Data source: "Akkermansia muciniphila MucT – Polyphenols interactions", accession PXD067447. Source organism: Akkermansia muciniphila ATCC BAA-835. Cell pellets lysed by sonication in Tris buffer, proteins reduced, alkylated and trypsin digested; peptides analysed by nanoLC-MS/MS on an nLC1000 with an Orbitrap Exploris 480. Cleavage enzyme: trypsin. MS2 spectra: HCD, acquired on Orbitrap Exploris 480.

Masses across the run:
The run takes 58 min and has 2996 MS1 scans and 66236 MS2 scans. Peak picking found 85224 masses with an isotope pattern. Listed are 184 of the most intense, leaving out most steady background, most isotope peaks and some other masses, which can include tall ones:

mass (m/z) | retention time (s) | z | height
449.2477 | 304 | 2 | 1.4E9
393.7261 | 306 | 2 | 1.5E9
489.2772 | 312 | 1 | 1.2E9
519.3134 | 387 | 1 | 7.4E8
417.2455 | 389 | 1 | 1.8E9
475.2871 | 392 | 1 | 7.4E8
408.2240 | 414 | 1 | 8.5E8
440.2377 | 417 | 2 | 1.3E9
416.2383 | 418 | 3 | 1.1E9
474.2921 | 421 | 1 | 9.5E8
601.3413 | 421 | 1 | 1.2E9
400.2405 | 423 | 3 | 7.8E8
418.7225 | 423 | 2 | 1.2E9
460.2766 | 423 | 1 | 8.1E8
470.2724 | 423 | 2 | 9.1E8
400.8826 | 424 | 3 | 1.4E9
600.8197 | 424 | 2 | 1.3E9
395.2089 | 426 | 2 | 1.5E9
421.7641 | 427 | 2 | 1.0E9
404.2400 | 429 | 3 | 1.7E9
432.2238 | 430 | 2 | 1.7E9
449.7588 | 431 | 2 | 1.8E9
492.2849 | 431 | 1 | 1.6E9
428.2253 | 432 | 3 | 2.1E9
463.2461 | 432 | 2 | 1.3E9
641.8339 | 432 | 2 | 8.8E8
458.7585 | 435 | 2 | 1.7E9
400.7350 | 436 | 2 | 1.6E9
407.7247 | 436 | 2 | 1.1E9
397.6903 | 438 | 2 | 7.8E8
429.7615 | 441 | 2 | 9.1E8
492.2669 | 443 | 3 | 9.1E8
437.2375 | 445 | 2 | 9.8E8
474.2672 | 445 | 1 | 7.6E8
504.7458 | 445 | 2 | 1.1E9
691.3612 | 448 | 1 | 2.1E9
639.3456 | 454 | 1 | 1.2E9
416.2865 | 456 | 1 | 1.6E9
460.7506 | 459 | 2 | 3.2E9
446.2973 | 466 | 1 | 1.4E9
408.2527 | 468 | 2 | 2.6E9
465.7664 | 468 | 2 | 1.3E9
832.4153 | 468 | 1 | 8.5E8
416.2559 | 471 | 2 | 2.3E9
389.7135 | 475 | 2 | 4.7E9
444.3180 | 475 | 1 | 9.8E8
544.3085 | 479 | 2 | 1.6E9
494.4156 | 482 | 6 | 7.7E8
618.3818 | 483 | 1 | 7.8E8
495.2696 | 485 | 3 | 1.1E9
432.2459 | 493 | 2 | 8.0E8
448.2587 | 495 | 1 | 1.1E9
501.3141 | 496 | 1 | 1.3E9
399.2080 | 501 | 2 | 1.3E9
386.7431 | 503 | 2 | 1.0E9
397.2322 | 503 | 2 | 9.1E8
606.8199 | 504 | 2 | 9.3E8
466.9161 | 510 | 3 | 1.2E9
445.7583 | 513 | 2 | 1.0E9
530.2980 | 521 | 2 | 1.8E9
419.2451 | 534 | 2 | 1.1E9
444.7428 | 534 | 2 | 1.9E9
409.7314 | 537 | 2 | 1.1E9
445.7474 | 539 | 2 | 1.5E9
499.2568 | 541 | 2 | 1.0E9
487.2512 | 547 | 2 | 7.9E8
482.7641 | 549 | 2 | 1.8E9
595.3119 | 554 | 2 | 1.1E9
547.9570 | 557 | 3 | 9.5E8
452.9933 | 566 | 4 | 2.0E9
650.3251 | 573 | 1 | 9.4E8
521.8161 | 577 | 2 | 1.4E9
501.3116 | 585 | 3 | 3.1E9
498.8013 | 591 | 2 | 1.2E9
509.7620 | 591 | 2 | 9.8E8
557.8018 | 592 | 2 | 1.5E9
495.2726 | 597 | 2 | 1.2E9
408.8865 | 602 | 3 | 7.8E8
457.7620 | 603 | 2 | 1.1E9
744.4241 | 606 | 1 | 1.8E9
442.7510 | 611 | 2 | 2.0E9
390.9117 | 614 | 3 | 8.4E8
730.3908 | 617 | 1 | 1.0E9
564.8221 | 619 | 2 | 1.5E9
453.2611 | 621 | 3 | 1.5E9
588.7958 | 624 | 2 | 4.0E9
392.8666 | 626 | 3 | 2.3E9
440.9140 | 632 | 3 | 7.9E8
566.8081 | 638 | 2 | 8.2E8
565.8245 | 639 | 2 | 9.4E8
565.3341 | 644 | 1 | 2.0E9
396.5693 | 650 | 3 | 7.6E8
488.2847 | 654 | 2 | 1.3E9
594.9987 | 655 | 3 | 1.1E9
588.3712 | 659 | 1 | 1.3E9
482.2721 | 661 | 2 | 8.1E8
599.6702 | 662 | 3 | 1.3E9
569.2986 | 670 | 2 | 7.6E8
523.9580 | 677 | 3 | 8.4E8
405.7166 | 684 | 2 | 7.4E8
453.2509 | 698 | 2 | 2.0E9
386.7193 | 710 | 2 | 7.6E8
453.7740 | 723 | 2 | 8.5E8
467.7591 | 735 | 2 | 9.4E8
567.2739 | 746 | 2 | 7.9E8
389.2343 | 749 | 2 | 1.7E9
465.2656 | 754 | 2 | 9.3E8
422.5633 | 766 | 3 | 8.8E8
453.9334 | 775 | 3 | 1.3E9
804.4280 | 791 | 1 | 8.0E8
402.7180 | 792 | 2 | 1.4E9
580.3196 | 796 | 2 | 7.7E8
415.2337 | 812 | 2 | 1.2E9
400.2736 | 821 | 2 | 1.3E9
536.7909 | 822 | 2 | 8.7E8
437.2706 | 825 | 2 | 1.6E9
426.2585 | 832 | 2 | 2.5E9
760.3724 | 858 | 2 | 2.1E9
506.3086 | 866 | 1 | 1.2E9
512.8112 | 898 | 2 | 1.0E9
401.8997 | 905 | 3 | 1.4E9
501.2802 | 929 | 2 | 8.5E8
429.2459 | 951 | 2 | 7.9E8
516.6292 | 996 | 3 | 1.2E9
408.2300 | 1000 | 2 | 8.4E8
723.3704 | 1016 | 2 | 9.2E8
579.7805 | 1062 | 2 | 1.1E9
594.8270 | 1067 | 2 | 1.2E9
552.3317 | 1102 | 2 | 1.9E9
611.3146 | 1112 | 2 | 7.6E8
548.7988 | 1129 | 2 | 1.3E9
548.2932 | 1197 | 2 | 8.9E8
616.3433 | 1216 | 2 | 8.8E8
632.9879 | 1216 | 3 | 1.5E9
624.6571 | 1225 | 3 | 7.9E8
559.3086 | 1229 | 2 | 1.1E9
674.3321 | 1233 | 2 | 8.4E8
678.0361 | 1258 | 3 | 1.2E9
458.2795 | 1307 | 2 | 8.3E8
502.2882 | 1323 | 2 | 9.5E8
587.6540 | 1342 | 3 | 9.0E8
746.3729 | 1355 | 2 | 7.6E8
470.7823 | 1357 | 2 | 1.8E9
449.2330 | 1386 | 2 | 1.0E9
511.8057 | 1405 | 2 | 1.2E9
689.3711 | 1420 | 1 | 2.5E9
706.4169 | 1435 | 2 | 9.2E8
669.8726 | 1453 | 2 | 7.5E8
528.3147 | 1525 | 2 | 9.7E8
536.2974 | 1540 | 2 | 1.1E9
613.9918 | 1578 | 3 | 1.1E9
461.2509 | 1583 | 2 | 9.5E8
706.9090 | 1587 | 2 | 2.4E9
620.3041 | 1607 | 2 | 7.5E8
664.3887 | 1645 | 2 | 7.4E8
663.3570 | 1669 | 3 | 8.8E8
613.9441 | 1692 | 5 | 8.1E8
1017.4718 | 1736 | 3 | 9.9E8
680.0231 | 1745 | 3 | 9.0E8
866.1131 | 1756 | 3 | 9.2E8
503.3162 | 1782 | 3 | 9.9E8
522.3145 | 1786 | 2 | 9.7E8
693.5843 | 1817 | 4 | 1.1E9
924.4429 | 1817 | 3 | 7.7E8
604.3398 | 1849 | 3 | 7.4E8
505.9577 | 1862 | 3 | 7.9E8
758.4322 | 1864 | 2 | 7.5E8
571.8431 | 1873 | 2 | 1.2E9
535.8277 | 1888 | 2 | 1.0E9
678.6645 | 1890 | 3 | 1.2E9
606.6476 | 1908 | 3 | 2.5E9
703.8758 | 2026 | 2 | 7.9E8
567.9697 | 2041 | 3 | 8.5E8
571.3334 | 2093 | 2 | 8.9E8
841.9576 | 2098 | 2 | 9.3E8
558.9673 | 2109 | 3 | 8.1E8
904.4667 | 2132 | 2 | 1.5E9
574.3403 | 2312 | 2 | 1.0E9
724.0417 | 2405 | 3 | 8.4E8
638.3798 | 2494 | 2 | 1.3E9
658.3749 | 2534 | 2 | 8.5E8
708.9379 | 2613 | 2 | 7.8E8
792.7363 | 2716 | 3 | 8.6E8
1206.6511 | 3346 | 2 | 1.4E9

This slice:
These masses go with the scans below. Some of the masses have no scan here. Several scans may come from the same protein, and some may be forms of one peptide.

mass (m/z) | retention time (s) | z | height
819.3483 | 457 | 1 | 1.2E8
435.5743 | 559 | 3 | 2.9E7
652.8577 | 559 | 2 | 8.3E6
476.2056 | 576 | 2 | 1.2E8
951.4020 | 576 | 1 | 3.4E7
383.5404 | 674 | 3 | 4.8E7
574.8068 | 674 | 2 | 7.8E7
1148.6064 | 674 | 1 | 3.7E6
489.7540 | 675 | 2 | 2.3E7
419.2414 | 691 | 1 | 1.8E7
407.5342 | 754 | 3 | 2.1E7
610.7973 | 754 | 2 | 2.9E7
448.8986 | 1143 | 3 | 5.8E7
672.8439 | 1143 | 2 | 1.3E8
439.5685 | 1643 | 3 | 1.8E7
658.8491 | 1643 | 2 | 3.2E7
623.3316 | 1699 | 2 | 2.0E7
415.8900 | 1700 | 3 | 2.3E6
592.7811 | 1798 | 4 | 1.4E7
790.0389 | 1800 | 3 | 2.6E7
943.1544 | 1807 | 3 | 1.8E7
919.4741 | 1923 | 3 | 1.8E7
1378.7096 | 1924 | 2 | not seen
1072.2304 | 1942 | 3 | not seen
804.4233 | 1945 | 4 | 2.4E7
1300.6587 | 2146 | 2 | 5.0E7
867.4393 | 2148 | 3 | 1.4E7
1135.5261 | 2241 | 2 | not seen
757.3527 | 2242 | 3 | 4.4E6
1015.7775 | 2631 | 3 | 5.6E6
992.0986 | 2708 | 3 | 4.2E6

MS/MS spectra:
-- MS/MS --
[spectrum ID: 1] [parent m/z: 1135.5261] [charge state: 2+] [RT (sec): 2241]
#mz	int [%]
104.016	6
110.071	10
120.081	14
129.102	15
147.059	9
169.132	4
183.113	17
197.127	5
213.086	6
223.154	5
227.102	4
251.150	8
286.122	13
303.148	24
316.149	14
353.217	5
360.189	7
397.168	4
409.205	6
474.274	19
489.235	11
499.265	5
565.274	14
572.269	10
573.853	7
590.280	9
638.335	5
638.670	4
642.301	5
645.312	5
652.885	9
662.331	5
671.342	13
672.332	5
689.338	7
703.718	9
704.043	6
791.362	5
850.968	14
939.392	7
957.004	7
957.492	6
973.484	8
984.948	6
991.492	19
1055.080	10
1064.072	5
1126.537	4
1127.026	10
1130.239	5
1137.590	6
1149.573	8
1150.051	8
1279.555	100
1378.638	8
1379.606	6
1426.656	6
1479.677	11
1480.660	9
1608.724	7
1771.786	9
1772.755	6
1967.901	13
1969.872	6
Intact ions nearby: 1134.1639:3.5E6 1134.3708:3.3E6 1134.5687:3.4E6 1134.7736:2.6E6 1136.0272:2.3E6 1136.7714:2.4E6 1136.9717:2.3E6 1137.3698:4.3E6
Sequence: C[Propionamide]KPVYETVPGWMQDISSCR
Confidence: low, 40%
Other candidates: anything else (low, 60%)
Source protein: Adenylosuccinate synthetase (purA, B2UPQ6), if the peptide is right
Ion assignments: y11 (1279.555), b2 (303.148), b8 (991.492), int DIS (316.149), y5 (565.274), y17 (1967.901), b2-NH3 (286.122), int PVYE (489.235), y13 (1479.677), prec-NH3++ (1127.026), int PVYET (590.280), y15 (1771.786), a1 (147.059), b8-H2O (973.484), y12 (1378.638), y8 (939.392), y14 (1608.724), int PVY (360.189), b4 (499.265), b6 (791.362), int PV (197.127), b5-NH3 (645.312), b5 (662.331), prec-H2O++ (1126.537), int PV-CO (169.132)

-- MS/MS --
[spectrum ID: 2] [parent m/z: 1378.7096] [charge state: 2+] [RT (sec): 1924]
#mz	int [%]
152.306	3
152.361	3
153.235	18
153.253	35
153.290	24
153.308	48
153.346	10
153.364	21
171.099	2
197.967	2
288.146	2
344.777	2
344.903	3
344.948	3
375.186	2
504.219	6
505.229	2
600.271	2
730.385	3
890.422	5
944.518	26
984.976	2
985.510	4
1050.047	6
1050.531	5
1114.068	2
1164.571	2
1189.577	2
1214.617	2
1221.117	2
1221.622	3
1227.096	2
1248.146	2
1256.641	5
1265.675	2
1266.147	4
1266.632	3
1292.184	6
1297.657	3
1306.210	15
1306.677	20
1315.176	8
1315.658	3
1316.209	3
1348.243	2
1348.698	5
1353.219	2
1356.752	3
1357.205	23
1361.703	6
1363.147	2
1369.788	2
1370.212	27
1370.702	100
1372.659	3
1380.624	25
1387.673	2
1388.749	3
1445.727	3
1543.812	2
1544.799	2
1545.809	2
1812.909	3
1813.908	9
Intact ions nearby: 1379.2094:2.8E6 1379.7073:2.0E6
Sequence: RMSELIGCPVTTVGVGPDREQTIAVQ
Confidence: high, 90%
Source protein: Adenylosuccinate synthetase (purA, B2UPQ6)
Ion assignments: b13-NH3 (1370.702), prec-NH3++ (1370.212), y8 (944.518), b4 (504.219), b8 (890.422), y19++ (985.510), b18 (1812.909), b6 (730.385), b3 (375.186), b15 (1543.812), b2 (288.146), b5-NH3 (600.271)

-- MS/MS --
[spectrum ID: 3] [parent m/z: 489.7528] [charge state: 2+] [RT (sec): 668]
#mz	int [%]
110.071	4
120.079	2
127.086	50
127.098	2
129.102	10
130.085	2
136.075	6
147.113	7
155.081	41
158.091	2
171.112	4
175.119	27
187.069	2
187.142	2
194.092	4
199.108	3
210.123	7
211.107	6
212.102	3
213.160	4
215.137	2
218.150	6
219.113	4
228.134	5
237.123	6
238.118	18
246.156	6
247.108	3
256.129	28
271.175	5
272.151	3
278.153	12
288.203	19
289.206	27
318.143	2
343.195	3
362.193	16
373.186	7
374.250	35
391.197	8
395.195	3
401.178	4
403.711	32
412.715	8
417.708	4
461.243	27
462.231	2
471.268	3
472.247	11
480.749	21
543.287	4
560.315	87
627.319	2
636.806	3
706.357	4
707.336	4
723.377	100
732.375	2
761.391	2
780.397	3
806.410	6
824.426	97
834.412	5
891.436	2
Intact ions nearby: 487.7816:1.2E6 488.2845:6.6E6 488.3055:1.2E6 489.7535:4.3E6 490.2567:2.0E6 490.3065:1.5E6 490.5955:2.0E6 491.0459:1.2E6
Sequence: GPTYADKAR
Confidence: very high, 99%
Source protein: Adenylosuccinate synthetase (purA, B2UPQ6)
Ion assignments: y6 (723.377), y7 (824.426), y5 (560.315), a2 (127.086), b2 (155.081), y3 (374.250), y7-H2O++ (403.711), b3 (256.129), y8++ (461.243), y1 (175.119), prec-H2O++ (480.749), b3-H2O (238.118), y6++ (362.193), y4-NH3 (472.247), y7++ (412.715), imm(Y) (136.075), y2 (246.156), y7-H2O (806.410), a3 (228.134), int PT-CO (171.112), y5-NH3 (543.287), b4-H2O (401.178), y6-NH3 (706.357), int PT (199.108), y4-H2O (471.268), y5-NH3++ (272.151), int AD (187.069), y1-NH3 (158.091)

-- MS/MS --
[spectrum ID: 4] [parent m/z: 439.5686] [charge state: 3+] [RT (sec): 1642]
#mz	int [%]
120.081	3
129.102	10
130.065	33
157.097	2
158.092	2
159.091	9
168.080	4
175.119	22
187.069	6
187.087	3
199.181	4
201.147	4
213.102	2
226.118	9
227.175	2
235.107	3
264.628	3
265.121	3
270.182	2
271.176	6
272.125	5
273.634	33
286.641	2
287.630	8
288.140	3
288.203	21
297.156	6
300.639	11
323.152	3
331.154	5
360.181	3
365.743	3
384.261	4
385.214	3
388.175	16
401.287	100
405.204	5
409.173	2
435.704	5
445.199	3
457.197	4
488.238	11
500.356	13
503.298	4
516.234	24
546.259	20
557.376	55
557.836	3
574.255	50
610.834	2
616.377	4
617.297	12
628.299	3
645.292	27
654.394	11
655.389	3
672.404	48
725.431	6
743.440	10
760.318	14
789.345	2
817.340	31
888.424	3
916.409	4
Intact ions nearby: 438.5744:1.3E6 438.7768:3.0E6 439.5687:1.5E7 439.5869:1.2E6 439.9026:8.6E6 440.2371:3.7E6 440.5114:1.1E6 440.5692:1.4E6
Sequence: RC[Propionamide]GWADGVLLR
Confidence: moderate, 75%
Other candidates: anything else (very low, 25%)
Source protein: Adenylosuccinate synthetase (purA, B2UPQ6), if the peptide is right
Ion assignments: y3 (401.287), y5 (557.376), b4 (574.255), y6 (672.404), b7 (817.340), b5 (645.292), y1 (175.119), y2 (288.203), a4 (546.259), b3 (388.175), b6 (760.318), y4 (500.356), a5 (617.297), y6-H2O (654.394), y7 (743.440), int GV-CO (129.102), imm(W) (159.091), b4++ (287.630), y7-H2O (725.431), y2-NH3 (271.176), b2 (331.154), int DGV (272.125), y3-NH3 (384.261), b8 (916.409), int LL-CO (199.181), y3++ (201.147), b5++ (323.152), a3 (360.181), y1-NH3 (158.092), b7++ (409.173), int GVL (270.182), int LL (227.175), int GV (157.097), a7 (789.345)

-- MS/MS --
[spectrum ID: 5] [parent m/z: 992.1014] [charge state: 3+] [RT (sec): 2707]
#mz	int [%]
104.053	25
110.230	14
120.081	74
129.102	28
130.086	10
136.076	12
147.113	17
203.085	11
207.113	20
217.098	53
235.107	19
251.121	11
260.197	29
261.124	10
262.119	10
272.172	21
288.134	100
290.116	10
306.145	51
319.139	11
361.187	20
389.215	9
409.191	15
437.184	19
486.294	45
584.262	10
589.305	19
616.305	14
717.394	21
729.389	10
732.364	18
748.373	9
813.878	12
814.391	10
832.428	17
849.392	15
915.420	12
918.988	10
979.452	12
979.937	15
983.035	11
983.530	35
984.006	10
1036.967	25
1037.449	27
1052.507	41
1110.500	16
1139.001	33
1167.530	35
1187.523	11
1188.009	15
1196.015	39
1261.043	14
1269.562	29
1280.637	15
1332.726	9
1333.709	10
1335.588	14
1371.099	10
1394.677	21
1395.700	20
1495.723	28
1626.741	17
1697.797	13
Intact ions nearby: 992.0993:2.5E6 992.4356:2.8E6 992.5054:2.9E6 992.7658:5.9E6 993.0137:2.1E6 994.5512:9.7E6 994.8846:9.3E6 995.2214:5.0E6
Sequence: FSAMFNGFDEMAMTNLDGYDKCPEIK
Confidence: very high, 99%
Source protein: Adenylosuccinate synthetase (purA, B2UPQ6)
Ion assignments: b3-H2O (288.134), imm(F) (120.081), b2-H2O (217.098), b3 (306.145), y4 (486.294), y9 (1052.507), y21++ (1196.015), y10 (1167.530), y20++ (1139.001), y22++ (1269.562), y2 (260.197), y1-H2O (129.102), y13 (1495.723), y18++ (1036.967), imm(M) (104.053), y12 (1394.677), y6 (717.394), a2 (207.113), b2 (235.107), y5 (589.305), b4 (437.184), y7 (832.428), y1 (147.113), y14 (1626.741), y19++ (1110.500), y11 (1280.637), y15++ (849.392), a4 (409.191), y22-NH3++ (1261.043), y15 (1697.797), y17++ (979.452), imm(Y) (136.076), y14++ (813.878), int FNG (319.139), int AM (203.085), y21-NH3++ (1187.523), b5 (584.262), y1-NH3 (130.086), int FN (262.119), int SAM (290.116), y13++ (748.373)

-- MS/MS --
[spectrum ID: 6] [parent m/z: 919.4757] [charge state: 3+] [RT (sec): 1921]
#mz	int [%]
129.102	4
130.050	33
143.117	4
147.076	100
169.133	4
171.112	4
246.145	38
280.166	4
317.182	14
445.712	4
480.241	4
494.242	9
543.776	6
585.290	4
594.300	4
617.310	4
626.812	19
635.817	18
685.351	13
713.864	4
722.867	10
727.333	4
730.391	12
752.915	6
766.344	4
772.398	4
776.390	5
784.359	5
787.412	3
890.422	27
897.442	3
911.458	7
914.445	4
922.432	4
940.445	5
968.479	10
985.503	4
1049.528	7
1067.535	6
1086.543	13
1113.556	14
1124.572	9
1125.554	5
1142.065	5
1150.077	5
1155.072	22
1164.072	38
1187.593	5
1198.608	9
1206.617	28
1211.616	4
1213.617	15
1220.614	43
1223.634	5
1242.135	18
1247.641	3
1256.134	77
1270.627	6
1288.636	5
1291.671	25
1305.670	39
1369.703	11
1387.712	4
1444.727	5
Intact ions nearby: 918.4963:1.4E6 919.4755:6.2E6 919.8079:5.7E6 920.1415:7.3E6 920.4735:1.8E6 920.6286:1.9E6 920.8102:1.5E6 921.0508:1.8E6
The same neutral mass as scan 2, at another charge and at about the same time. Recurring here: that scan's b6, b8 and y19++.
Sequence: RMSELIGCPVTTVGVGPDREQTIAVQ
Confidence: very high, 99%
Source protein: Adenylosuccinate synthetase (purA, B2UPQ6)
Ion assignments: y1 (147.076), b24++ (1256.134), b23++ (1220.614), b25++ (1305.670), y2 (246.145), b22++ (1164.072), y1-NH3 (130.050), b8 (890.422), b22-H2O++ (1155.072), b12-H2O++ (635.817), y11 (1213.617), y3 (317.182), b21++ (1113.556), b10 (1086.543), y13++ (685.351), b6 (730.391), y13 (1369.703), b14++ (722.867), b9++ (494.242), b20++ (1049.528), b10++ (543.776), b12-H2O (1270.627), b12 (1288.636), b11 (1187.593), b14 (1444.727), b14-H2O++ (713.864), b15++ (772.398), int IG-CO (143.117), int PDREQT (727.333), b11++ (594.300), b11-H2O++ (585.290), b5 (617.310), b23-H2O++ (1211.616), int IG (171.112), b8++ (445.712), b13 (1387.712), y19++ (985.503), b7 (787.412)

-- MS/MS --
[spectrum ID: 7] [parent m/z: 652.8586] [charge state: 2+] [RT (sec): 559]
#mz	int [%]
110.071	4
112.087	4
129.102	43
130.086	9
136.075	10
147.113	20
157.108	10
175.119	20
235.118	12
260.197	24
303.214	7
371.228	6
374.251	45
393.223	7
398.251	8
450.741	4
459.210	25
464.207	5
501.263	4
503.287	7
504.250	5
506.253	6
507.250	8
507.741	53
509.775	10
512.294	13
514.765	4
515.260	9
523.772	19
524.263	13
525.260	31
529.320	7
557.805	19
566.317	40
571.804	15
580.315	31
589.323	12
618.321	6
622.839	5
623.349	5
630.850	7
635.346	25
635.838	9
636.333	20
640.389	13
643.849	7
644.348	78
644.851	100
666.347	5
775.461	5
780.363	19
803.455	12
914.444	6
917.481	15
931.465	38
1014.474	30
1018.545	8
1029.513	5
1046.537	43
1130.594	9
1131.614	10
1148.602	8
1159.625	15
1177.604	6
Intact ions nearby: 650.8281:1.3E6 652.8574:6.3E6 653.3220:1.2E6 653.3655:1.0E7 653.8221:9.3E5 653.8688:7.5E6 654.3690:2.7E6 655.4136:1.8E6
Sequence: RGIGPTYADKAR
Confidence: high, 90%
Source protein: Adenylosuccinate synthetase (purA, B2UPQ6)
Ion assignments: prec-NH3++ iso1 (644.851), prec-NH3++ (644.348), y3 (374.251), b9 (931.465), y1 (175.119), y1-H2O (157.108), imm(Y) (136.075), b11 (1130.594), y11 (1148.602), prec-H2O++ (643.849), b9-NH3 (914.444), imm(R-NH3) (112.087)

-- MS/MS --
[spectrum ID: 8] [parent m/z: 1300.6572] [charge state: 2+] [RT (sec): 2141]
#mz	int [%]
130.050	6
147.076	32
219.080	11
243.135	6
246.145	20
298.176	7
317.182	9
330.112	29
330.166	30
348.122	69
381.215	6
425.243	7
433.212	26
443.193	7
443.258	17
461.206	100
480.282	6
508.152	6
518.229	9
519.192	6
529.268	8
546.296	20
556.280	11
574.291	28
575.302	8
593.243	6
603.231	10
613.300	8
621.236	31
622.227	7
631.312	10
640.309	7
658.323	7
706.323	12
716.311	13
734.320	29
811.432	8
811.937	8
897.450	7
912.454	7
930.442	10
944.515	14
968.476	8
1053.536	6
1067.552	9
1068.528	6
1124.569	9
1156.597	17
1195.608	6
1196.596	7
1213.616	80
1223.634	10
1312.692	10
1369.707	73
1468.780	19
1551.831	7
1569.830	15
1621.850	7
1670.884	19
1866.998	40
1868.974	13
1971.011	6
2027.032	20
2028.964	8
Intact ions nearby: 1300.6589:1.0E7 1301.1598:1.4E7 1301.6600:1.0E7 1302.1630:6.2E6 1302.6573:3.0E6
Relative to scan 2, this peptide measures about 156.10 Da lighter. The peaks in common include scan 2's y8. Moved by the same mass: scan 2's b3 to 219.080 (b2 here), b4 to 348.122 (b3 here), b6 to 574.291 (b5 here), b8 to 734.320 (b7 here).
Sequence: MSELIGCPVTTVGVGPDREQTIAVQ
Confidence: very high, 99%
Source protein: Adenylosuccinate synthetase (purA, B2UPQ6)
Ion assignments: b4 (461.206), y11 (1213.616), y13 (1369.707), b3 (348.122), y18 (1866.998), y1 (147.076), int SEL (330.166), b7 (734.320), b3-H2O (330.112), b5 (574.291), a4 (433.212), a5 (546.296), y20 (2027.032), y2 (246.145), y16 (1670.884), y14 (1468.780), y10 (1156.597), y15 (1569.830), y8 (944.515), b7-H2O (716.311), a7 (706.323), b2 (219.080), b5-H2O (556.280), y12 (1312.692), b6 (631.312), b9 (930.442), y3 (317.182), b6-H2O (613.300), b4-H2O (443.193), int PVT (298.176), y11-NH3 (1196.596), int EL (243.135), y11-H2O (1195.608), y1-NH3 (130.050)

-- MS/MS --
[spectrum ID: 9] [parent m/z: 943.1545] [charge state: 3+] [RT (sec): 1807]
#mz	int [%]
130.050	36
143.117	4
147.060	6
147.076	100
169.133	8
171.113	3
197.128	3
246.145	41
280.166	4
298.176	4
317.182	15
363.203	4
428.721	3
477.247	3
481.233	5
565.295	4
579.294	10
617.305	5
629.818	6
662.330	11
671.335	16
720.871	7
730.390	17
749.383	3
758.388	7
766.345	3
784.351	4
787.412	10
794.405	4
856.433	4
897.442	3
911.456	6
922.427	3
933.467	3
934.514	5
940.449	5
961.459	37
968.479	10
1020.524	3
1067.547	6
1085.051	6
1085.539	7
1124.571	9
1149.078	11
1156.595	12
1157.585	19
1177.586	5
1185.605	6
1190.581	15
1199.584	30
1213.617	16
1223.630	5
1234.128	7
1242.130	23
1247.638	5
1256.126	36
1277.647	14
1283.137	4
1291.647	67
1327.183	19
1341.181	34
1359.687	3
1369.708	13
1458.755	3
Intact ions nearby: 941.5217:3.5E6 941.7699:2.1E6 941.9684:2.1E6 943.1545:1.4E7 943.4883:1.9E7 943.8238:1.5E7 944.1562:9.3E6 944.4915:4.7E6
Compared with scan 6, the neutral mass is about 71.04 Da heavier. The peaks in common include scan 6's b5, b6, b7, y1, y2, y3, y11 and y13. Moved by the same mass, divided by the ion's charge: that scan's b8 to 961.459, b8++ to 481.233, b10 to 1157.585, b10++ to 579.294, b11++ to 629.818.
Sequence: RMSELIGC[Propionamide]PVTTVGVGPDREQTIAVQ
Confidence: high, 90%
Source protein: Adenylosuccinate synthetase (purA, B2UPQ6)
Ion assignments: y1 (147.076), b24++ (1291.647), y2 (246.145), b8 (961.459), y1-NH3 (130.050), b23++ (1256.126), b25++ (1341.181), b22++ (1199.584), y25-H2O++ (1327.183), b10 (1157.585), b6 (730.390), y11 (1213.617), b12-H2O++ (671.335), y3 (317.182), b22-H2O++ (1190.581), y13 (1369.708), y10 (1156.595), b21++ (1149.078), b10++ (579.294), b7 (787.412), int PV-CO (169.133), b14++ (758.388), b13-H2O++ (720.871), b11++ (629.818), b20++ (1085.051), b23-NH3++ (1247.638), b8++ (481.233), b5 (617.305), int PVT (298.176), b24-NH3++ (1283.137), int IG-CO (143.117), int PVT-H2O (280.166), b12 (1359.687), b18-H2O++ (933.467), int IG (171.113), b19++ (1020.524), int PV (197.128), b13 (1458.755), b14-H2O++ (749.383)

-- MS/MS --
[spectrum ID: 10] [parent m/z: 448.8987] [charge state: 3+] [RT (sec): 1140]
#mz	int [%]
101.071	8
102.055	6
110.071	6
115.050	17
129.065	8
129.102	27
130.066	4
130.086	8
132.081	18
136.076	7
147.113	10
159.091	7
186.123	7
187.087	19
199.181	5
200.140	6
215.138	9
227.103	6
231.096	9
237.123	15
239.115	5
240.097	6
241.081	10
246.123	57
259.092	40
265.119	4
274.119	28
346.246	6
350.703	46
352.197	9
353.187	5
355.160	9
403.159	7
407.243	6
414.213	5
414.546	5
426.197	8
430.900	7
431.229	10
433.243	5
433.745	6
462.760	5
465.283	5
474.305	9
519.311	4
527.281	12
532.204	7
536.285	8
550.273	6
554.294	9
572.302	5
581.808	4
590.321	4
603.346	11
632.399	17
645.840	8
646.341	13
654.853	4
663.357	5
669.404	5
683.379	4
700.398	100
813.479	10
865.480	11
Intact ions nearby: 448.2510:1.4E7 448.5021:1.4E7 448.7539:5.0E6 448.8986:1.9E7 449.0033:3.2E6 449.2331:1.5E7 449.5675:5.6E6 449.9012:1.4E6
Sequence: SWEEIPEQAKK
Confidence: very high, 99%
Source protein: Adenylosuccinate synthetase (purA, B2UPQ6)
Ion assignments: y6 (700.398), a2 (246.123), y6++ (350.703), int EE (259.092), b2 (274.119), y1-H2O (129.102), y9-H2O++ (527.281), y5 (603.346), y1 (147.113), int EE-H2O (241.081), y7 (813.479), int PEQ (355.160), int PEQAK (554.294), y4 (474.305), int EE-CO (231.096), int PEQA (426.197), imm(Q) (101.071), y9++ (536.285), y1-NH3 (130.086), imm(W) (159.091), b4 (532.204), b3 (403.159), y7++ (407.243), int PE (227.103), int AK (200.140), y3 (346.246), imm(E) (102.055), y8-H2O++ (462.760), y6-NH3 (683.379)

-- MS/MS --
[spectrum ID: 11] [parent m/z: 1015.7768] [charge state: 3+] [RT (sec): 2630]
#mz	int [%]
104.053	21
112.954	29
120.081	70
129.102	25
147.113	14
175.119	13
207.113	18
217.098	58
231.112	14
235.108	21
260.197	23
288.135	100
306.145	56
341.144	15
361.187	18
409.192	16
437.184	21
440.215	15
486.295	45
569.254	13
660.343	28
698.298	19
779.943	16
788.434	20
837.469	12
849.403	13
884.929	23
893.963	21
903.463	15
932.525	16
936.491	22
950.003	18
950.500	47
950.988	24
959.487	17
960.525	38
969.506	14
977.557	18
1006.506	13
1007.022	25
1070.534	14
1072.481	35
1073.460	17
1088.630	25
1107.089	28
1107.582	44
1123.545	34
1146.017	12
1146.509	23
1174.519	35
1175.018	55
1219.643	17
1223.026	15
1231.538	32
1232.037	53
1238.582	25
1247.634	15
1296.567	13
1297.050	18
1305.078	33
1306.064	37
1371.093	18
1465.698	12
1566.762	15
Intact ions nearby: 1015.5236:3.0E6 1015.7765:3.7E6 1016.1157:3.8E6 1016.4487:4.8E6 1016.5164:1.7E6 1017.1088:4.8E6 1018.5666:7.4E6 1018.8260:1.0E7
Relative to scan 5, this peptide measures about 71.03 Da heavier. The peaks in common include scan 5's b2, b3, b4, y1, y2 and y4. Shifted by that mass: that scan's y5 to 660.343, y6 to 788.434, y7 to 903.463, y9 to 1123.545, y10 to 1238.582.
Sequence: FSAMFNGFDEMAMTNLDGYDKC[Propionamide]PEIK
Confidence: high, 90%
Source protein: Adenylosuccinate synthetase (purA, B2UPQ6)
Ion assignments: b3-H2O (288.135), imm(F) (120.081), b2-H2O (217.098), b3 (306.145), y20++ iso1 (1175.018), y21++ iso1 (1232.037), y4 (486.295), y18++ (1072.481), y20++ (1174.519), y9 (1123.545), y22++ (1305.078), y21++ (1231.538), y5 (660.343), y10 (1238.582), y1-H2O (129.102), y2 (260.197), y15++ (884.929), y19++ iso1 (1146.509), imm(M) (104.053), b4 (437.184), b2 (235.108), y6 (788.434), b6 (698.298), a2 (207.113), a4 (409.192), y7 (903.463), y21-NH3++ (1223.026), y13 (1566.762), y1 (147.113), y22-NH3++ (1296.567), y14++ (849.403), y12 (1465.698), y19++ (1146.017)

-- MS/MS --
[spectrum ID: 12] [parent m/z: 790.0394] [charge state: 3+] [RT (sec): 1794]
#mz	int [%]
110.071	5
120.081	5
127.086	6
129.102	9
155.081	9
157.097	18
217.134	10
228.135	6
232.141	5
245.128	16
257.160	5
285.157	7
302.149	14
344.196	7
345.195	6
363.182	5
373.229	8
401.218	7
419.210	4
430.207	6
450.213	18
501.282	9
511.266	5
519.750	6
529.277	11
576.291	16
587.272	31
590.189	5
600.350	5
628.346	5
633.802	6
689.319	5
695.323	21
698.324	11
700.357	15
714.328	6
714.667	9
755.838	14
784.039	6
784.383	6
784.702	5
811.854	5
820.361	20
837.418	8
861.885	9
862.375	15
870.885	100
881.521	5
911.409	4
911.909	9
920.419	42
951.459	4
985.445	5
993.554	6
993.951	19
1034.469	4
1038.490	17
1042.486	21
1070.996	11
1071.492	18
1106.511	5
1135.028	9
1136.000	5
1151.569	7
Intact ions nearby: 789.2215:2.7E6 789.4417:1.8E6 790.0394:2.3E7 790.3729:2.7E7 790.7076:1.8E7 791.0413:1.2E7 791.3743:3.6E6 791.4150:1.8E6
Sequence: VGAGPFVTEDEDISNHLHSMGR
Confidence: very high, 99%
Source protein: Adenylosuccinate synthetase (purA, B2UPQ6)
Ion assignments: y15++ (870.885), y16++ (920.419), y5 (587.272), y18++ (1042.486), y14++ (820.361), y17++ (993.951), y19++ iso1 (1071.492), b2 (157.097), y4 (450.213), y9 (1038.490), y10++ (576.291), int PF (245.128), y6 (700.357), y15-NH3++ (862.375), y13++ (755.838), int GPF (302.149), y19++ (1070.996), y12++ (698.324), b6 (529.277), int PF-CO (217.134), y19+++ iso1 (714.667), a2 (129.102), a6 (501.282), y15-H2O++ (861.885), int GP (155.081), y16-NH3++ (911.909), y21++ (1135.028), y7 (837.418), y10 (1151.569), int PFV (344.196), b4 (285.157), int GPFV (401.218), y11++ (633.802), y19+++ (714.328), int GP-CO (127.086), b3 (228.135), prec-H2O+++ (784.039), y9++ (519.750), imm(H) (110.071), imm(F) (120.081), y12-H2O++ (689.319), a7 (600.350), b6-H2O (511.266), y14-NH3++ (811.854), y3 (363.182), a4 (257.160), y2 (232.141), y17-NH3++ (985.445), b7 (628.346), y20++ (1106.511), y16-H2O++ (911.409), y8 (951.459), y7++ (419.210)

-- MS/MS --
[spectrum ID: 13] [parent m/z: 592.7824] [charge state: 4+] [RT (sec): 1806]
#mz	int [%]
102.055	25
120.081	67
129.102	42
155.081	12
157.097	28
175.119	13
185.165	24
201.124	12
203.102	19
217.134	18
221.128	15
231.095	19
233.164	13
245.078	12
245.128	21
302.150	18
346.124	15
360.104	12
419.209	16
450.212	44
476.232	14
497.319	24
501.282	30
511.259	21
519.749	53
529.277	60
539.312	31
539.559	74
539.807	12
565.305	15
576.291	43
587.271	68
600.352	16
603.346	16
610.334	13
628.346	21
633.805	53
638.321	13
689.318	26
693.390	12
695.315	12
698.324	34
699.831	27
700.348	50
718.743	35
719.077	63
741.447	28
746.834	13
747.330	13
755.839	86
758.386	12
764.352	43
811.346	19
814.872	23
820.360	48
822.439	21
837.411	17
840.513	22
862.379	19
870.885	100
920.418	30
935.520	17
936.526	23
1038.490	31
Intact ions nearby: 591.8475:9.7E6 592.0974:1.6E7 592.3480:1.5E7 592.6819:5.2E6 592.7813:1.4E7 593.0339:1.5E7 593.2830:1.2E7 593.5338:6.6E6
The same neutral mass as scan 12, at another charge and at about the same time. Shared peaks include that scan's y9++, y10++, y11++, y12++, y13++, y14++, y15++ and y16++.
Sequence: VGAGPFVTEDEDISNHLHSMGR
Confidence: very high, 99%
Source protein: Adenylosuccinate synthetase (purA, B2UPQ6)
Ion assignments: y15++ (870.885), y13++ (755.839), y5 (587.271), imm(F) (120.081), b6 (529.277), y11++ (633.805), y9++ (519.749), y14++ (820.360), y4 (450.212), y10++ (576.291), a2 (129.102), y12++ (698.324), y9 (1038.490), a6 (501.282), y16++ (920.418), b2 (157.097), y12-H2O++ (689.318), imm(E) (102.055), b7 (628.346), int PF (245.128), y15-NH3++ (862.379), int GPF (302.150), int PF-CO (217.134), y7 (837.411), a7 (600.352), y7++ (419.209), int TED (346.124), y8++ (476.232), y13-NH3++ (747.330), b7-H2O (610.334), y13-H2O++ (746.834), y1 (175.119), int GP (155.081), y18+++ (695.315), int VT (201.124), int DED (360.104), int ED (245.078)

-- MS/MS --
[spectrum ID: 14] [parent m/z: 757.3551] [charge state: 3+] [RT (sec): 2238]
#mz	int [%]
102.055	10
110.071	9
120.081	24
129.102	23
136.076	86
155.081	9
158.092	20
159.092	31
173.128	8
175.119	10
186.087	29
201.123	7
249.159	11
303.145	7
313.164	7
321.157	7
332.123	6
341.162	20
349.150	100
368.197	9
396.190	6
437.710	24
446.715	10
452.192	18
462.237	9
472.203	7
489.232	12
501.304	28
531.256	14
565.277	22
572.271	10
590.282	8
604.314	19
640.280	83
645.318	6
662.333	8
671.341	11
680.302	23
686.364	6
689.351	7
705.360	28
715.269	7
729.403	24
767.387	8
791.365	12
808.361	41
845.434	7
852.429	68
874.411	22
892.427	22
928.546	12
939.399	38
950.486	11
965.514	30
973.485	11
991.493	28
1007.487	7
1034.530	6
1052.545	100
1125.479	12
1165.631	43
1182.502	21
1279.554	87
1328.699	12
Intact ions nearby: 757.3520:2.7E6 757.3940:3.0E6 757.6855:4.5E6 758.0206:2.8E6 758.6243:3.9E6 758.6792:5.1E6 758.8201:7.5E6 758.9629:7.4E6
Sequence: C[Propionamide]KPVYETVPGWMQDISSCR
Confidence: moderate, 75%
Other candidates: anything else (very low, 25%)
Source protein: Adenylosuccinate synthetase (purA, B2UPQ6), if the peptide is right
Ion assignments: y11 (1279.554), imm(Y) (136.076), y11++ (640.280), y7 (808.361), y8 (939.399), imm(W) (159.092), b8 (991.493), b7-H2O++ (437.710), y6 (680.302), b7-H2O (874.411), b7 (892.427), y5 (565.277), y10 (1182.502), int PGW (341.162), y1-NH3 (158.092), y4 (452.192), y9 (1125.479), int PVYE (489.232), b8-H2O (973.485), imm(E) (102.055), b7++ (446.715), y1 (175.119), int PG (155.081), int PVYET (590.282), int TV-CO (173.128), b5 (662.333), int TV (201.123), int PGWM (472.203), int PVYETV (689.351), b2 (303.145), b6++ (396.190)

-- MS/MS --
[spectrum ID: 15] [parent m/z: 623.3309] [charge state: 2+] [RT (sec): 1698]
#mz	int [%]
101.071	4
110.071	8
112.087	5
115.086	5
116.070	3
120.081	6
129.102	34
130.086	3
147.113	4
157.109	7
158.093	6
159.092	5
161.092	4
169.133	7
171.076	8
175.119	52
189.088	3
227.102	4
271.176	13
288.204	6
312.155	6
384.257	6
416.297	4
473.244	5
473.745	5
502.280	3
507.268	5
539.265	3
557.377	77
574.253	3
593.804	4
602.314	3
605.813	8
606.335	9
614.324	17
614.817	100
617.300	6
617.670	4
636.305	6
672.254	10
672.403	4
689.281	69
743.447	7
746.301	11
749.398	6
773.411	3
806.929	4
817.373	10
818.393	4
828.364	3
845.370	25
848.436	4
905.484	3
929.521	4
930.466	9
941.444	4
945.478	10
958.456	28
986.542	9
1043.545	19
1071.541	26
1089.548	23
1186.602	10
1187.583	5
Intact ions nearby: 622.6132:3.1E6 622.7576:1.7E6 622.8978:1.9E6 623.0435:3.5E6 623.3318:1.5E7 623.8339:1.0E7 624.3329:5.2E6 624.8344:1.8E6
Sequence: RCGWADGVLLR
Confidence: very high, 99%
Source protein: Adenylosuccinate synthetase (purA, B2UPQ6)
Ion assignments: prec-NH3++ (614.817), y5 (557.377), b6 (689.281), y1 (175.119), b9 (958.456), b10 (1071.541), b8 (845.370), y10 (1089.548), a10 (1043.545), prec-H2O++ (614.324), y2-NH3 (271.176), b7 (746.301), b6-NH3 (672.254), a8 (817.373), y9 (986.542), a9 (930.466), y7 (743.447), y1-H2O (157.109), y2 (288.204), y1-NH3 (158.093), y3-NH3 (384.257), imm(W) (159.092), imm(R-NH3) (112.087), y6 (672.403), y8 (929.521), b5 (574.253)

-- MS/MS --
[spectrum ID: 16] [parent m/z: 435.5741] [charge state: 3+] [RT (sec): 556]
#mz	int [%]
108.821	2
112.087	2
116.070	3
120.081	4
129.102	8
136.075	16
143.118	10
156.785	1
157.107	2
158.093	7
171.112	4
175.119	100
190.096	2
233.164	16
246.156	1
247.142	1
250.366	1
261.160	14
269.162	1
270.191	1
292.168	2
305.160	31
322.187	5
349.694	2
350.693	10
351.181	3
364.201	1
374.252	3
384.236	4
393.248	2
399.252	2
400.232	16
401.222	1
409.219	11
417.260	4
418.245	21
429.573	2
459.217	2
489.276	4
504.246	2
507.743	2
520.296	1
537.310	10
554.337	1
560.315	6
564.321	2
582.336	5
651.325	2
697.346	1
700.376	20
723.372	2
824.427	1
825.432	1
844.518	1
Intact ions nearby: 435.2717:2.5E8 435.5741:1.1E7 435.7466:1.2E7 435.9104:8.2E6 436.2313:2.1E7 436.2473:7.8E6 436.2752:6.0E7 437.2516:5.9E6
Compared with scan 3, this peptide measures about 326.21 Da heavier. The peaks in common include scan 3's y1, y2, y3, y5, y6 and y7. Moved by the same mass: scan 3's b3 to 582.336 (b6 here).
Sequence: RGIGPTYADKAR
Confidence: very high, 99%
Source protein: Adenylosuccinate synthetase (purA, B2UPQ6)
Ion assignments: y1 (175.119), imm(Y) (136.075), int GI-CO (143.118), y1-NH3 (158.093), y5 (560.315), b6 (582.336), b4 (384.236), int GI (171.112), y4 (489.276), y3 (374.252), b6-H2O (564.321), imm(R-NH3) (112.087), y6 (723.372), y1-H2O (157.107), prec-H2O+++ (429.573), a6 (554.337), b7-H2O++ (364.201), y2 (246.156), y7 (824.427)

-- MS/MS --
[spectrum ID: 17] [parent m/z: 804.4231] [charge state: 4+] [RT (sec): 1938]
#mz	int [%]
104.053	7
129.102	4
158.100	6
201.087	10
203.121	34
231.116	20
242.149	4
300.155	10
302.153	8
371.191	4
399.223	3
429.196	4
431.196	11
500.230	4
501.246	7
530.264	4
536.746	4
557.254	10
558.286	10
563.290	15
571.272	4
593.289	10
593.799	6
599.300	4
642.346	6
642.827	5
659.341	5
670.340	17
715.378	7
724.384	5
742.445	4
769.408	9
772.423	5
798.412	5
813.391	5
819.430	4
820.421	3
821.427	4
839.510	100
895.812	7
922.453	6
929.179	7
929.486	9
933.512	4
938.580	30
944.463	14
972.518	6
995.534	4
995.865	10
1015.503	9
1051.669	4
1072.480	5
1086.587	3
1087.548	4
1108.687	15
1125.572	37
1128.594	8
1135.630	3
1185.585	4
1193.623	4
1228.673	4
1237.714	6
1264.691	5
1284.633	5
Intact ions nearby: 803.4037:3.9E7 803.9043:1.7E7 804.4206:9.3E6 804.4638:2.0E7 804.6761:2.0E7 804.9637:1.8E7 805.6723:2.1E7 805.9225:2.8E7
Sequence: MVAEVSAAADVLRPHITNTIPVMHEAVASGK
Confidence: high, 90%
Source protein: Adenylosuccinate synthetase (purA, B2UPQ6)
Ion assignments: y11 (1125.572), a2 (203.121), b2 (231.116), y11++ (563.290), b4 (431.196), y29+++ iso1 (995.865), int VAE (300.155), b18-H2O++ (929.486), b3 (302.153), y26+++ (895.812), imm(M) (104.053), y8 (798.412), int EAVA (371.191), y29+++ (995.534), y1-H2O (129.102), int AVA (242.149), b5 (530.264), int VAEV (399.223), y21++ (1135.630)
Likely co-fragmented peptide: THYVPSQMQLVIAGDITPEQGK, charge 3, m/z 804.75; its peaks: b4 (501.246), y5 (558.286), y7 (772.423), b7 (813.391), y9 (944.463), y10 (1015.503), y11 (1128.594), b11 (1284.633)

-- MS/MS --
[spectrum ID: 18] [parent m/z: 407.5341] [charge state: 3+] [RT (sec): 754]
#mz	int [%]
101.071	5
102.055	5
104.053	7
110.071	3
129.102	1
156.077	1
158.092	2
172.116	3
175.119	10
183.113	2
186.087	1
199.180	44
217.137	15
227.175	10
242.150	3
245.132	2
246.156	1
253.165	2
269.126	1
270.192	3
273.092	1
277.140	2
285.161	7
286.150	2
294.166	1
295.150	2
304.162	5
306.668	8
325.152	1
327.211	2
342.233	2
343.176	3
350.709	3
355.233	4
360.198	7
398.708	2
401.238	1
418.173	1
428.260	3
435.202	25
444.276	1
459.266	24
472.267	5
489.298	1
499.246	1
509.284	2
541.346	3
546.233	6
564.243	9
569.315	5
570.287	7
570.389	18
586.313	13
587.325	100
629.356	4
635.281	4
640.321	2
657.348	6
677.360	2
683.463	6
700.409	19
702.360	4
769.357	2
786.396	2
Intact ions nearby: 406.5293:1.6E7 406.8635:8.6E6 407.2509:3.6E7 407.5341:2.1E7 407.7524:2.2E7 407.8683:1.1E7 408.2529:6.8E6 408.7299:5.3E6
Sequence: IRMANAEMER
Confidence: very high, 99%
Source protein: Adenylosuccinate synthetase (purA, B2UPQ6)
Ion assignments: y3 (435.202), b5 (586.313), y1 (175.119), y4 (564.243), imm(M) (104.053), b6 (657.348), y4-H2O (546.233), y2 (304.162), imm(E) (102.055), b4 (472.267), y5 (635.281), a6 (629.356), b2 (270.192), b7 (786.396), b2-NH3 (253.165), b6-NH3 (640.321), y1-NH3 (158.092), y2-H2O (286.150), a4 (444.276), y3-NH3 (418.173)
Likely co-fragmented peptide: IIQVNAR, charge 2, m/z 407.25; its peaks: b2 (227.175), y2 (246.156), b3 (355.233), y3 (360.198), y4 (459.266), y5 (587.325), y6 (700.409)

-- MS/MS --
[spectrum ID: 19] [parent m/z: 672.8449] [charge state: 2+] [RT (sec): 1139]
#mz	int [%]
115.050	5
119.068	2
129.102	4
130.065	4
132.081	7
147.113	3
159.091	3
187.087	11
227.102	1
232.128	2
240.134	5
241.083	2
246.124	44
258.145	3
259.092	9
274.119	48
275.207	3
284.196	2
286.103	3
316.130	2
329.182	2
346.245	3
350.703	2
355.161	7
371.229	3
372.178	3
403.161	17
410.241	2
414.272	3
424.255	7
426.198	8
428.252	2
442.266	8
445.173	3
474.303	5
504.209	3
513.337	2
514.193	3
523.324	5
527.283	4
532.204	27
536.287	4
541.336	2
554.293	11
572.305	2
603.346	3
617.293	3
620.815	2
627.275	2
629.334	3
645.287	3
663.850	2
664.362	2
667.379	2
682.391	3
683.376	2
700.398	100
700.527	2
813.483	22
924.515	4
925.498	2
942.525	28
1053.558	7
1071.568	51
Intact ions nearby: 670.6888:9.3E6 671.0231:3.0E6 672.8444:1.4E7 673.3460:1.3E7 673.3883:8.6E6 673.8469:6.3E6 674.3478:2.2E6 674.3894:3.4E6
Same neutral mass as scan 10, at another charge and at about the same time. Recurring here: scan 10's y1, y3, y4, y5, y6, y6++, y7 and y9++.
Sequence: SWEEIPEQAKK
Confidence: very high, 99%
Source protein: Adenylosuccinate synthetase (purA, B2UPQ6)
Ion assignments: y6 (700.398), y9 (1071.568), b2 (274.119), a2 (246.124), y8 (942.525), b4 (532.204), y7 (813.483), b3 (403.161), int PEQAK (554.293), int EE (259.092), int PEQA (426.198), y9-H2O (1053.558), int PEQ (355.161), y4 (474.303), y1-H2O (129.102), y8-H2O (924.515), y9++ (536.287), y9-H2O++ (527.283), a4 (504.209), int EEI (372.178), b4-H2O (514.193), a5 (617.293), y6-H2O (682.391), y3 (346.245), y2 (275.207), int WEE (445.173), y1 (147.113), y5 (603.346), b5 (645.287), imm(W) (159.091), y6-NH3 (683.376), int WE (316.130), y6++ (350.703), b5-H2O (627.275), y8-NH3 (925.498), y10-NH3++ (620.815), int EE-H2O (241.083), int PE (227.102)

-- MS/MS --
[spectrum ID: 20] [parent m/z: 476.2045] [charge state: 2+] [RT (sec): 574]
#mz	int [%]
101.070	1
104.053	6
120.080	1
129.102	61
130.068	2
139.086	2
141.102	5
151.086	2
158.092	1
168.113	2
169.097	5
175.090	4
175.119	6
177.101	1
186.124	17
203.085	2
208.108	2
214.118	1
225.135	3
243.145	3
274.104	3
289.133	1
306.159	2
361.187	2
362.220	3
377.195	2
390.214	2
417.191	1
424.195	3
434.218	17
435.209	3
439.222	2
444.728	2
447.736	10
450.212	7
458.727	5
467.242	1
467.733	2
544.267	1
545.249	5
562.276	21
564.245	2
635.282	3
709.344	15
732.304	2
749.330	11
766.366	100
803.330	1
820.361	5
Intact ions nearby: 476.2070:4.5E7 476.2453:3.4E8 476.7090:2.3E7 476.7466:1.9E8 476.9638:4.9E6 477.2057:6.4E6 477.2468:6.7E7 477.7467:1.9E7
Relative to scan 18, this peptide measures about 269.19 Da lighter. Shared peaks include scan 18's y1, y4 and y5. Moved by the same mass: scan 18's b4 to 203.085 (b2 here).
Sequence: MANAEMER
Confidence: high, 85%
Other candidates: anything else (very low, 15%)
Source protein: Adenylosuccinate synthetase (purA, B2UPQ6)
Ion assignments: y6 (749.330), y1 (175.119), imm(M) (104.053), y7 (820.361), a2 (175.090), y5 (635.282), b2 (203.085), y6-NH3 (732.304), y4 (564.245), y7-NH3 (803.330), y3-H2O (417.191), a3 (289.133), y1-NH3 (158.092)

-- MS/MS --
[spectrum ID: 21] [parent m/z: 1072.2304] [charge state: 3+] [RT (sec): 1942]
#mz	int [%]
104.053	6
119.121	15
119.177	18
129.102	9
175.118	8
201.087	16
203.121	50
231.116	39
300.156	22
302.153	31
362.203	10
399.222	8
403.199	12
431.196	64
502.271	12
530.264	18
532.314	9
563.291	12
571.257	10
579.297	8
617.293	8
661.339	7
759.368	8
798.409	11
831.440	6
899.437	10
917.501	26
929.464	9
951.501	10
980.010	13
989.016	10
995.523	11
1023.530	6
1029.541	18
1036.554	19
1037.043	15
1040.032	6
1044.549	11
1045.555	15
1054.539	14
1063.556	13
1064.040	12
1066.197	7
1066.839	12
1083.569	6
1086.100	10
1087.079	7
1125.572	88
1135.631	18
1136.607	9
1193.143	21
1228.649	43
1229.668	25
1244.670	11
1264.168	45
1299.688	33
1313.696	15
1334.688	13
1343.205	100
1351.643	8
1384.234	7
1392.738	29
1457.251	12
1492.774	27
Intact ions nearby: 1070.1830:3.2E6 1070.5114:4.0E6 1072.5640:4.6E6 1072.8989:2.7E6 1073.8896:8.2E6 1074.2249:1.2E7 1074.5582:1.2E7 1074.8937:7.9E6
The same neutral mass as scan 17, in a different charge state and at about the same time. Recurring here: that scan's b3, b4, b5, y8, y11, y11++, y21++ and y29+++.
Sequence: MVAEVSAAADVLRPHITNTIPVMHEAVASGK
Confidence: very high, 99%
Source protein: Adenylosuccinate synthetase (purA, B2UPQ6)
Ion assignments: y26++ (1343.205), y11 (1125.572), b4 (431.196), a2 (203.121), y24++ (1264.168), y23++ (1228.649), b2 (231.116), y25++ (1299.688), b3 (302.153), y27++ (1392.738), y29++ (1492.774), int VAE (300.156), y22++ (1193.143), b20-H2O++ (1036.554), y21++ (1135.631), y19++ (1029.541), b5 (530.264), int AE (201.087), b20-NH3++ (1037.043), b13 (1313.696), b20++ (1045.555), b19-H2O++ (980.010), y26-NH3++ (1334.688), a5 (502.271), a4 (403.199), y28++ (1457.251), y11++ (563.291), y29+++ (995.523), y8 (798.409), y18++ (951.501), b19++ (989.016), y4 (362.203), y20++ (1086.100), y9 (929.464), y1-H2O (129.102), y6 (532.314), b6 (617.293), int VAEV (399.222), b8 (759.368), y27-NH3++ (1384.234), y7 (661.339), imm(M) (104.053)

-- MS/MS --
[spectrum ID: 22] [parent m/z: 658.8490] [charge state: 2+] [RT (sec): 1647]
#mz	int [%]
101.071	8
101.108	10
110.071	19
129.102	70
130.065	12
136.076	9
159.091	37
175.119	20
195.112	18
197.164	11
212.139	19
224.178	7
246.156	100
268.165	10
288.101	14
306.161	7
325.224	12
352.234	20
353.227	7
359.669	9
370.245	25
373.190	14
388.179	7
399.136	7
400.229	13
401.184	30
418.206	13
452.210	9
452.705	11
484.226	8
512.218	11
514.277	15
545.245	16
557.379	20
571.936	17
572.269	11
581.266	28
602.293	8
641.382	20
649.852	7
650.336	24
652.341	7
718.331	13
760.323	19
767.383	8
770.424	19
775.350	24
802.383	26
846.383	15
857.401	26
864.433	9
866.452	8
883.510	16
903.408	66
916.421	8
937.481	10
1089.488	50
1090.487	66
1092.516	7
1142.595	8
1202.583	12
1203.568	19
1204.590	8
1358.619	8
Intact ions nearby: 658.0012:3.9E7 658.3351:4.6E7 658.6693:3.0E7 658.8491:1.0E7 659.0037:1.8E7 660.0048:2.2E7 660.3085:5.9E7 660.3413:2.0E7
Sequence: RC[Propionamide]GWADGVLLR
Confidence: very low, 35%
Other candidates: anything else (moderate, 65%)
Source protein: Adenylosuccinate synthetase (purA, B2UPQ6), if the peptide is right
Ion assignments: imm(W) (159.091), prec-NH3++ (650.336), y1 (175.119), y5 (557.379), b6 (760.323), b10 (1142.595), b8 (916.421), b3 (388.179), prec-H2O++ (649.852)

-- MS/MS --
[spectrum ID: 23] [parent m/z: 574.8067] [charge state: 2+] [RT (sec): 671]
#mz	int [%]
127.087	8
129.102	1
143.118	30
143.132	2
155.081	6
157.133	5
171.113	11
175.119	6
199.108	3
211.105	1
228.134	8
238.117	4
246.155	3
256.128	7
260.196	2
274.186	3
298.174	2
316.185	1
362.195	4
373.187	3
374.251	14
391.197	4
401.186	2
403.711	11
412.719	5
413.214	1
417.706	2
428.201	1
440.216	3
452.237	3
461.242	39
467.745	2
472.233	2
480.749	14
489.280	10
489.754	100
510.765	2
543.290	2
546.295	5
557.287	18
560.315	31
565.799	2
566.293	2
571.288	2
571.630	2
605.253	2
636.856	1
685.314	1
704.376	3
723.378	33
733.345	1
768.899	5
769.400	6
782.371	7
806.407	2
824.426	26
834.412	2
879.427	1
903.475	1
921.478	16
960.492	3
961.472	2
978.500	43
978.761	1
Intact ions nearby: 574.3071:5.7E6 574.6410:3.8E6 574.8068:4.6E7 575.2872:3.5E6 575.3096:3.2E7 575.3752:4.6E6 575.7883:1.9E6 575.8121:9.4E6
Relative to scan 16, the neutral mass is about 156.10 Da lighter. Shared peaks include scan 16's y1, y2, y3, y4, y5, y6 and y7. Shifted by that mass: scan 16's b4 to 228.134 (b3 here).
Sequence: GIGPTYADKAR
Confidence: very high, 99%
Source protein: Adenylosuccinate synthetase (purA, B2UPQ6)
Ion assignments: y9++ (489.754), y9 (978.500), y8++ (461.242), y6 (723.378), y5 (560.315), a2 (143.118), y7 (824.426), y8 (921.478), y9-H2O++ (480.749), y3 (374.251), y7-H2O++ (403.711), b2 (171.113), y4 (489.280), int GP-CO (127.087), b3 (228.134), int GPT (256.128), int GP (155.081), y1 (175.119), y7++ (412.719), y10++ (546.295), y6++ (362.195), int GPT-H2O (238.117), int PT (199.108), y2 (246.155), y9-H2O (960.492), prec-NH3++ (566.293), prec-H2O++ (565.799), y5-NH3 (543.290), b6-H2O (571.288), y7-H2O (806.407), y9-NH3 (961.472), y8-H2O (903.475)

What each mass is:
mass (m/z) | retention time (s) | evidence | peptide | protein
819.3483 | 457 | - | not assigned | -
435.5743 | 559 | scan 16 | RGIGPTYADKAR | purA
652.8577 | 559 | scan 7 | RGIGPTYADKAR | purA
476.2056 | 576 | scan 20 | MANAEMER | purA
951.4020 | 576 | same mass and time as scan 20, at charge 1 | MANAEMER | purA
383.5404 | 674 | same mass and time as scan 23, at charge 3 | GIGPTYADKAR | purA
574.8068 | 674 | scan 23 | GIGPTYADKAR | purA
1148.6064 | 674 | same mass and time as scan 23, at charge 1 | GIGPTYADKAR | purA
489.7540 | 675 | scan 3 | GPTYADKAR | purA
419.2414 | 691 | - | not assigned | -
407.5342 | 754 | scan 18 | IRMANAEMER | purA
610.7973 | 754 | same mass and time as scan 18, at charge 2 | IRMANAEMER | purA
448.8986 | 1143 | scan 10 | SWEEIPEQAKK | purA
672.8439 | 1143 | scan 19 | SWEEIPEQAKK | purA
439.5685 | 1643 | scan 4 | RC[Propionamide]GWADGVLLR (uncertain) | purA, if the peptide is right
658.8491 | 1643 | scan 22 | RC[Propionamide]GWADGVLLR (only a guess) | purA, if the peptide is right
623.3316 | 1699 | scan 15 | RCGWADGVLLR | purA
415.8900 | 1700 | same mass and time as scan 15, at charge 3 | RCGWADGVLLR | purA
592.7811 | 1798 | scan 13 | VGAGPFVTEDEDISNHLHSMGR | purA
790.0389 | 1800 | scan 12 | VGAGPFVTEDEDISNHLHSMGR | purA
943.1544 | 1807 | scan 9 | RMSELIGC[Propionamide]PVTTVGVGPDREQTIAVQ | purA
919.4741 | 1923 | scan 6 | RMSELIGCPVTTVGVGPDREQTIAVQ | purA
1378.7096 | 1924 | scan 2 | RMSELIGCPVTTVGVGPDREQTIAVQ | purA
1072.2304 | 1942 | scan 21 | MVAEVSAAADVLRPHITNTIPVMHEAVASGK | purA
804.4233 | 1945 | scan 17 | MVAEVSAAADVLRPHITNTIPVMHEAVASGK | purA
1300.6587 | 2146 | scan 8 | MSELIGCPVTTVGVGPDREQTIAVQ | purA
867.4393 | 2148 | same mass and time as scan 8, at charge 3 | MSELIGCPVTTVGVGPDREQTIAVQ | purA
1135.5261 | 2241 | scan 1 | C[Propionamide]KPVYETVPGWMQDISSCR (only a guess) | purA, if the peptide is right
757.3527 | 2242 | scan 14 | C[Propionamide]KPVYETVPGWMQDISSCR (uncertain) | purA, if the peptide is right
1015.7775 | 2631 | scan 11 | FSAMFNGFDEMAMTNLDGYDKC[Propionamide]PEIK | purA
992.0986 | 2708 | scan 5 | FSAMFNGFDEMAMTNLDGYDKCPEIK | purA

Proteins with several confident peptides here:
- Scans 2, 3, 5, 6, 7, 8, 9, 10, 11, 12, 13, 15, 16, 17, 18, 19, 20, 21 and 23: 12 peptides of Adenylosuccinate synthetase (purA, B2UPQ6). These scans cover residues 131-142, 165-174, 185-215, 272-293, 304-340, 384-394 and 398-423 of its 423 residues. Scans 1, 4, 14 and 22 may belong here too.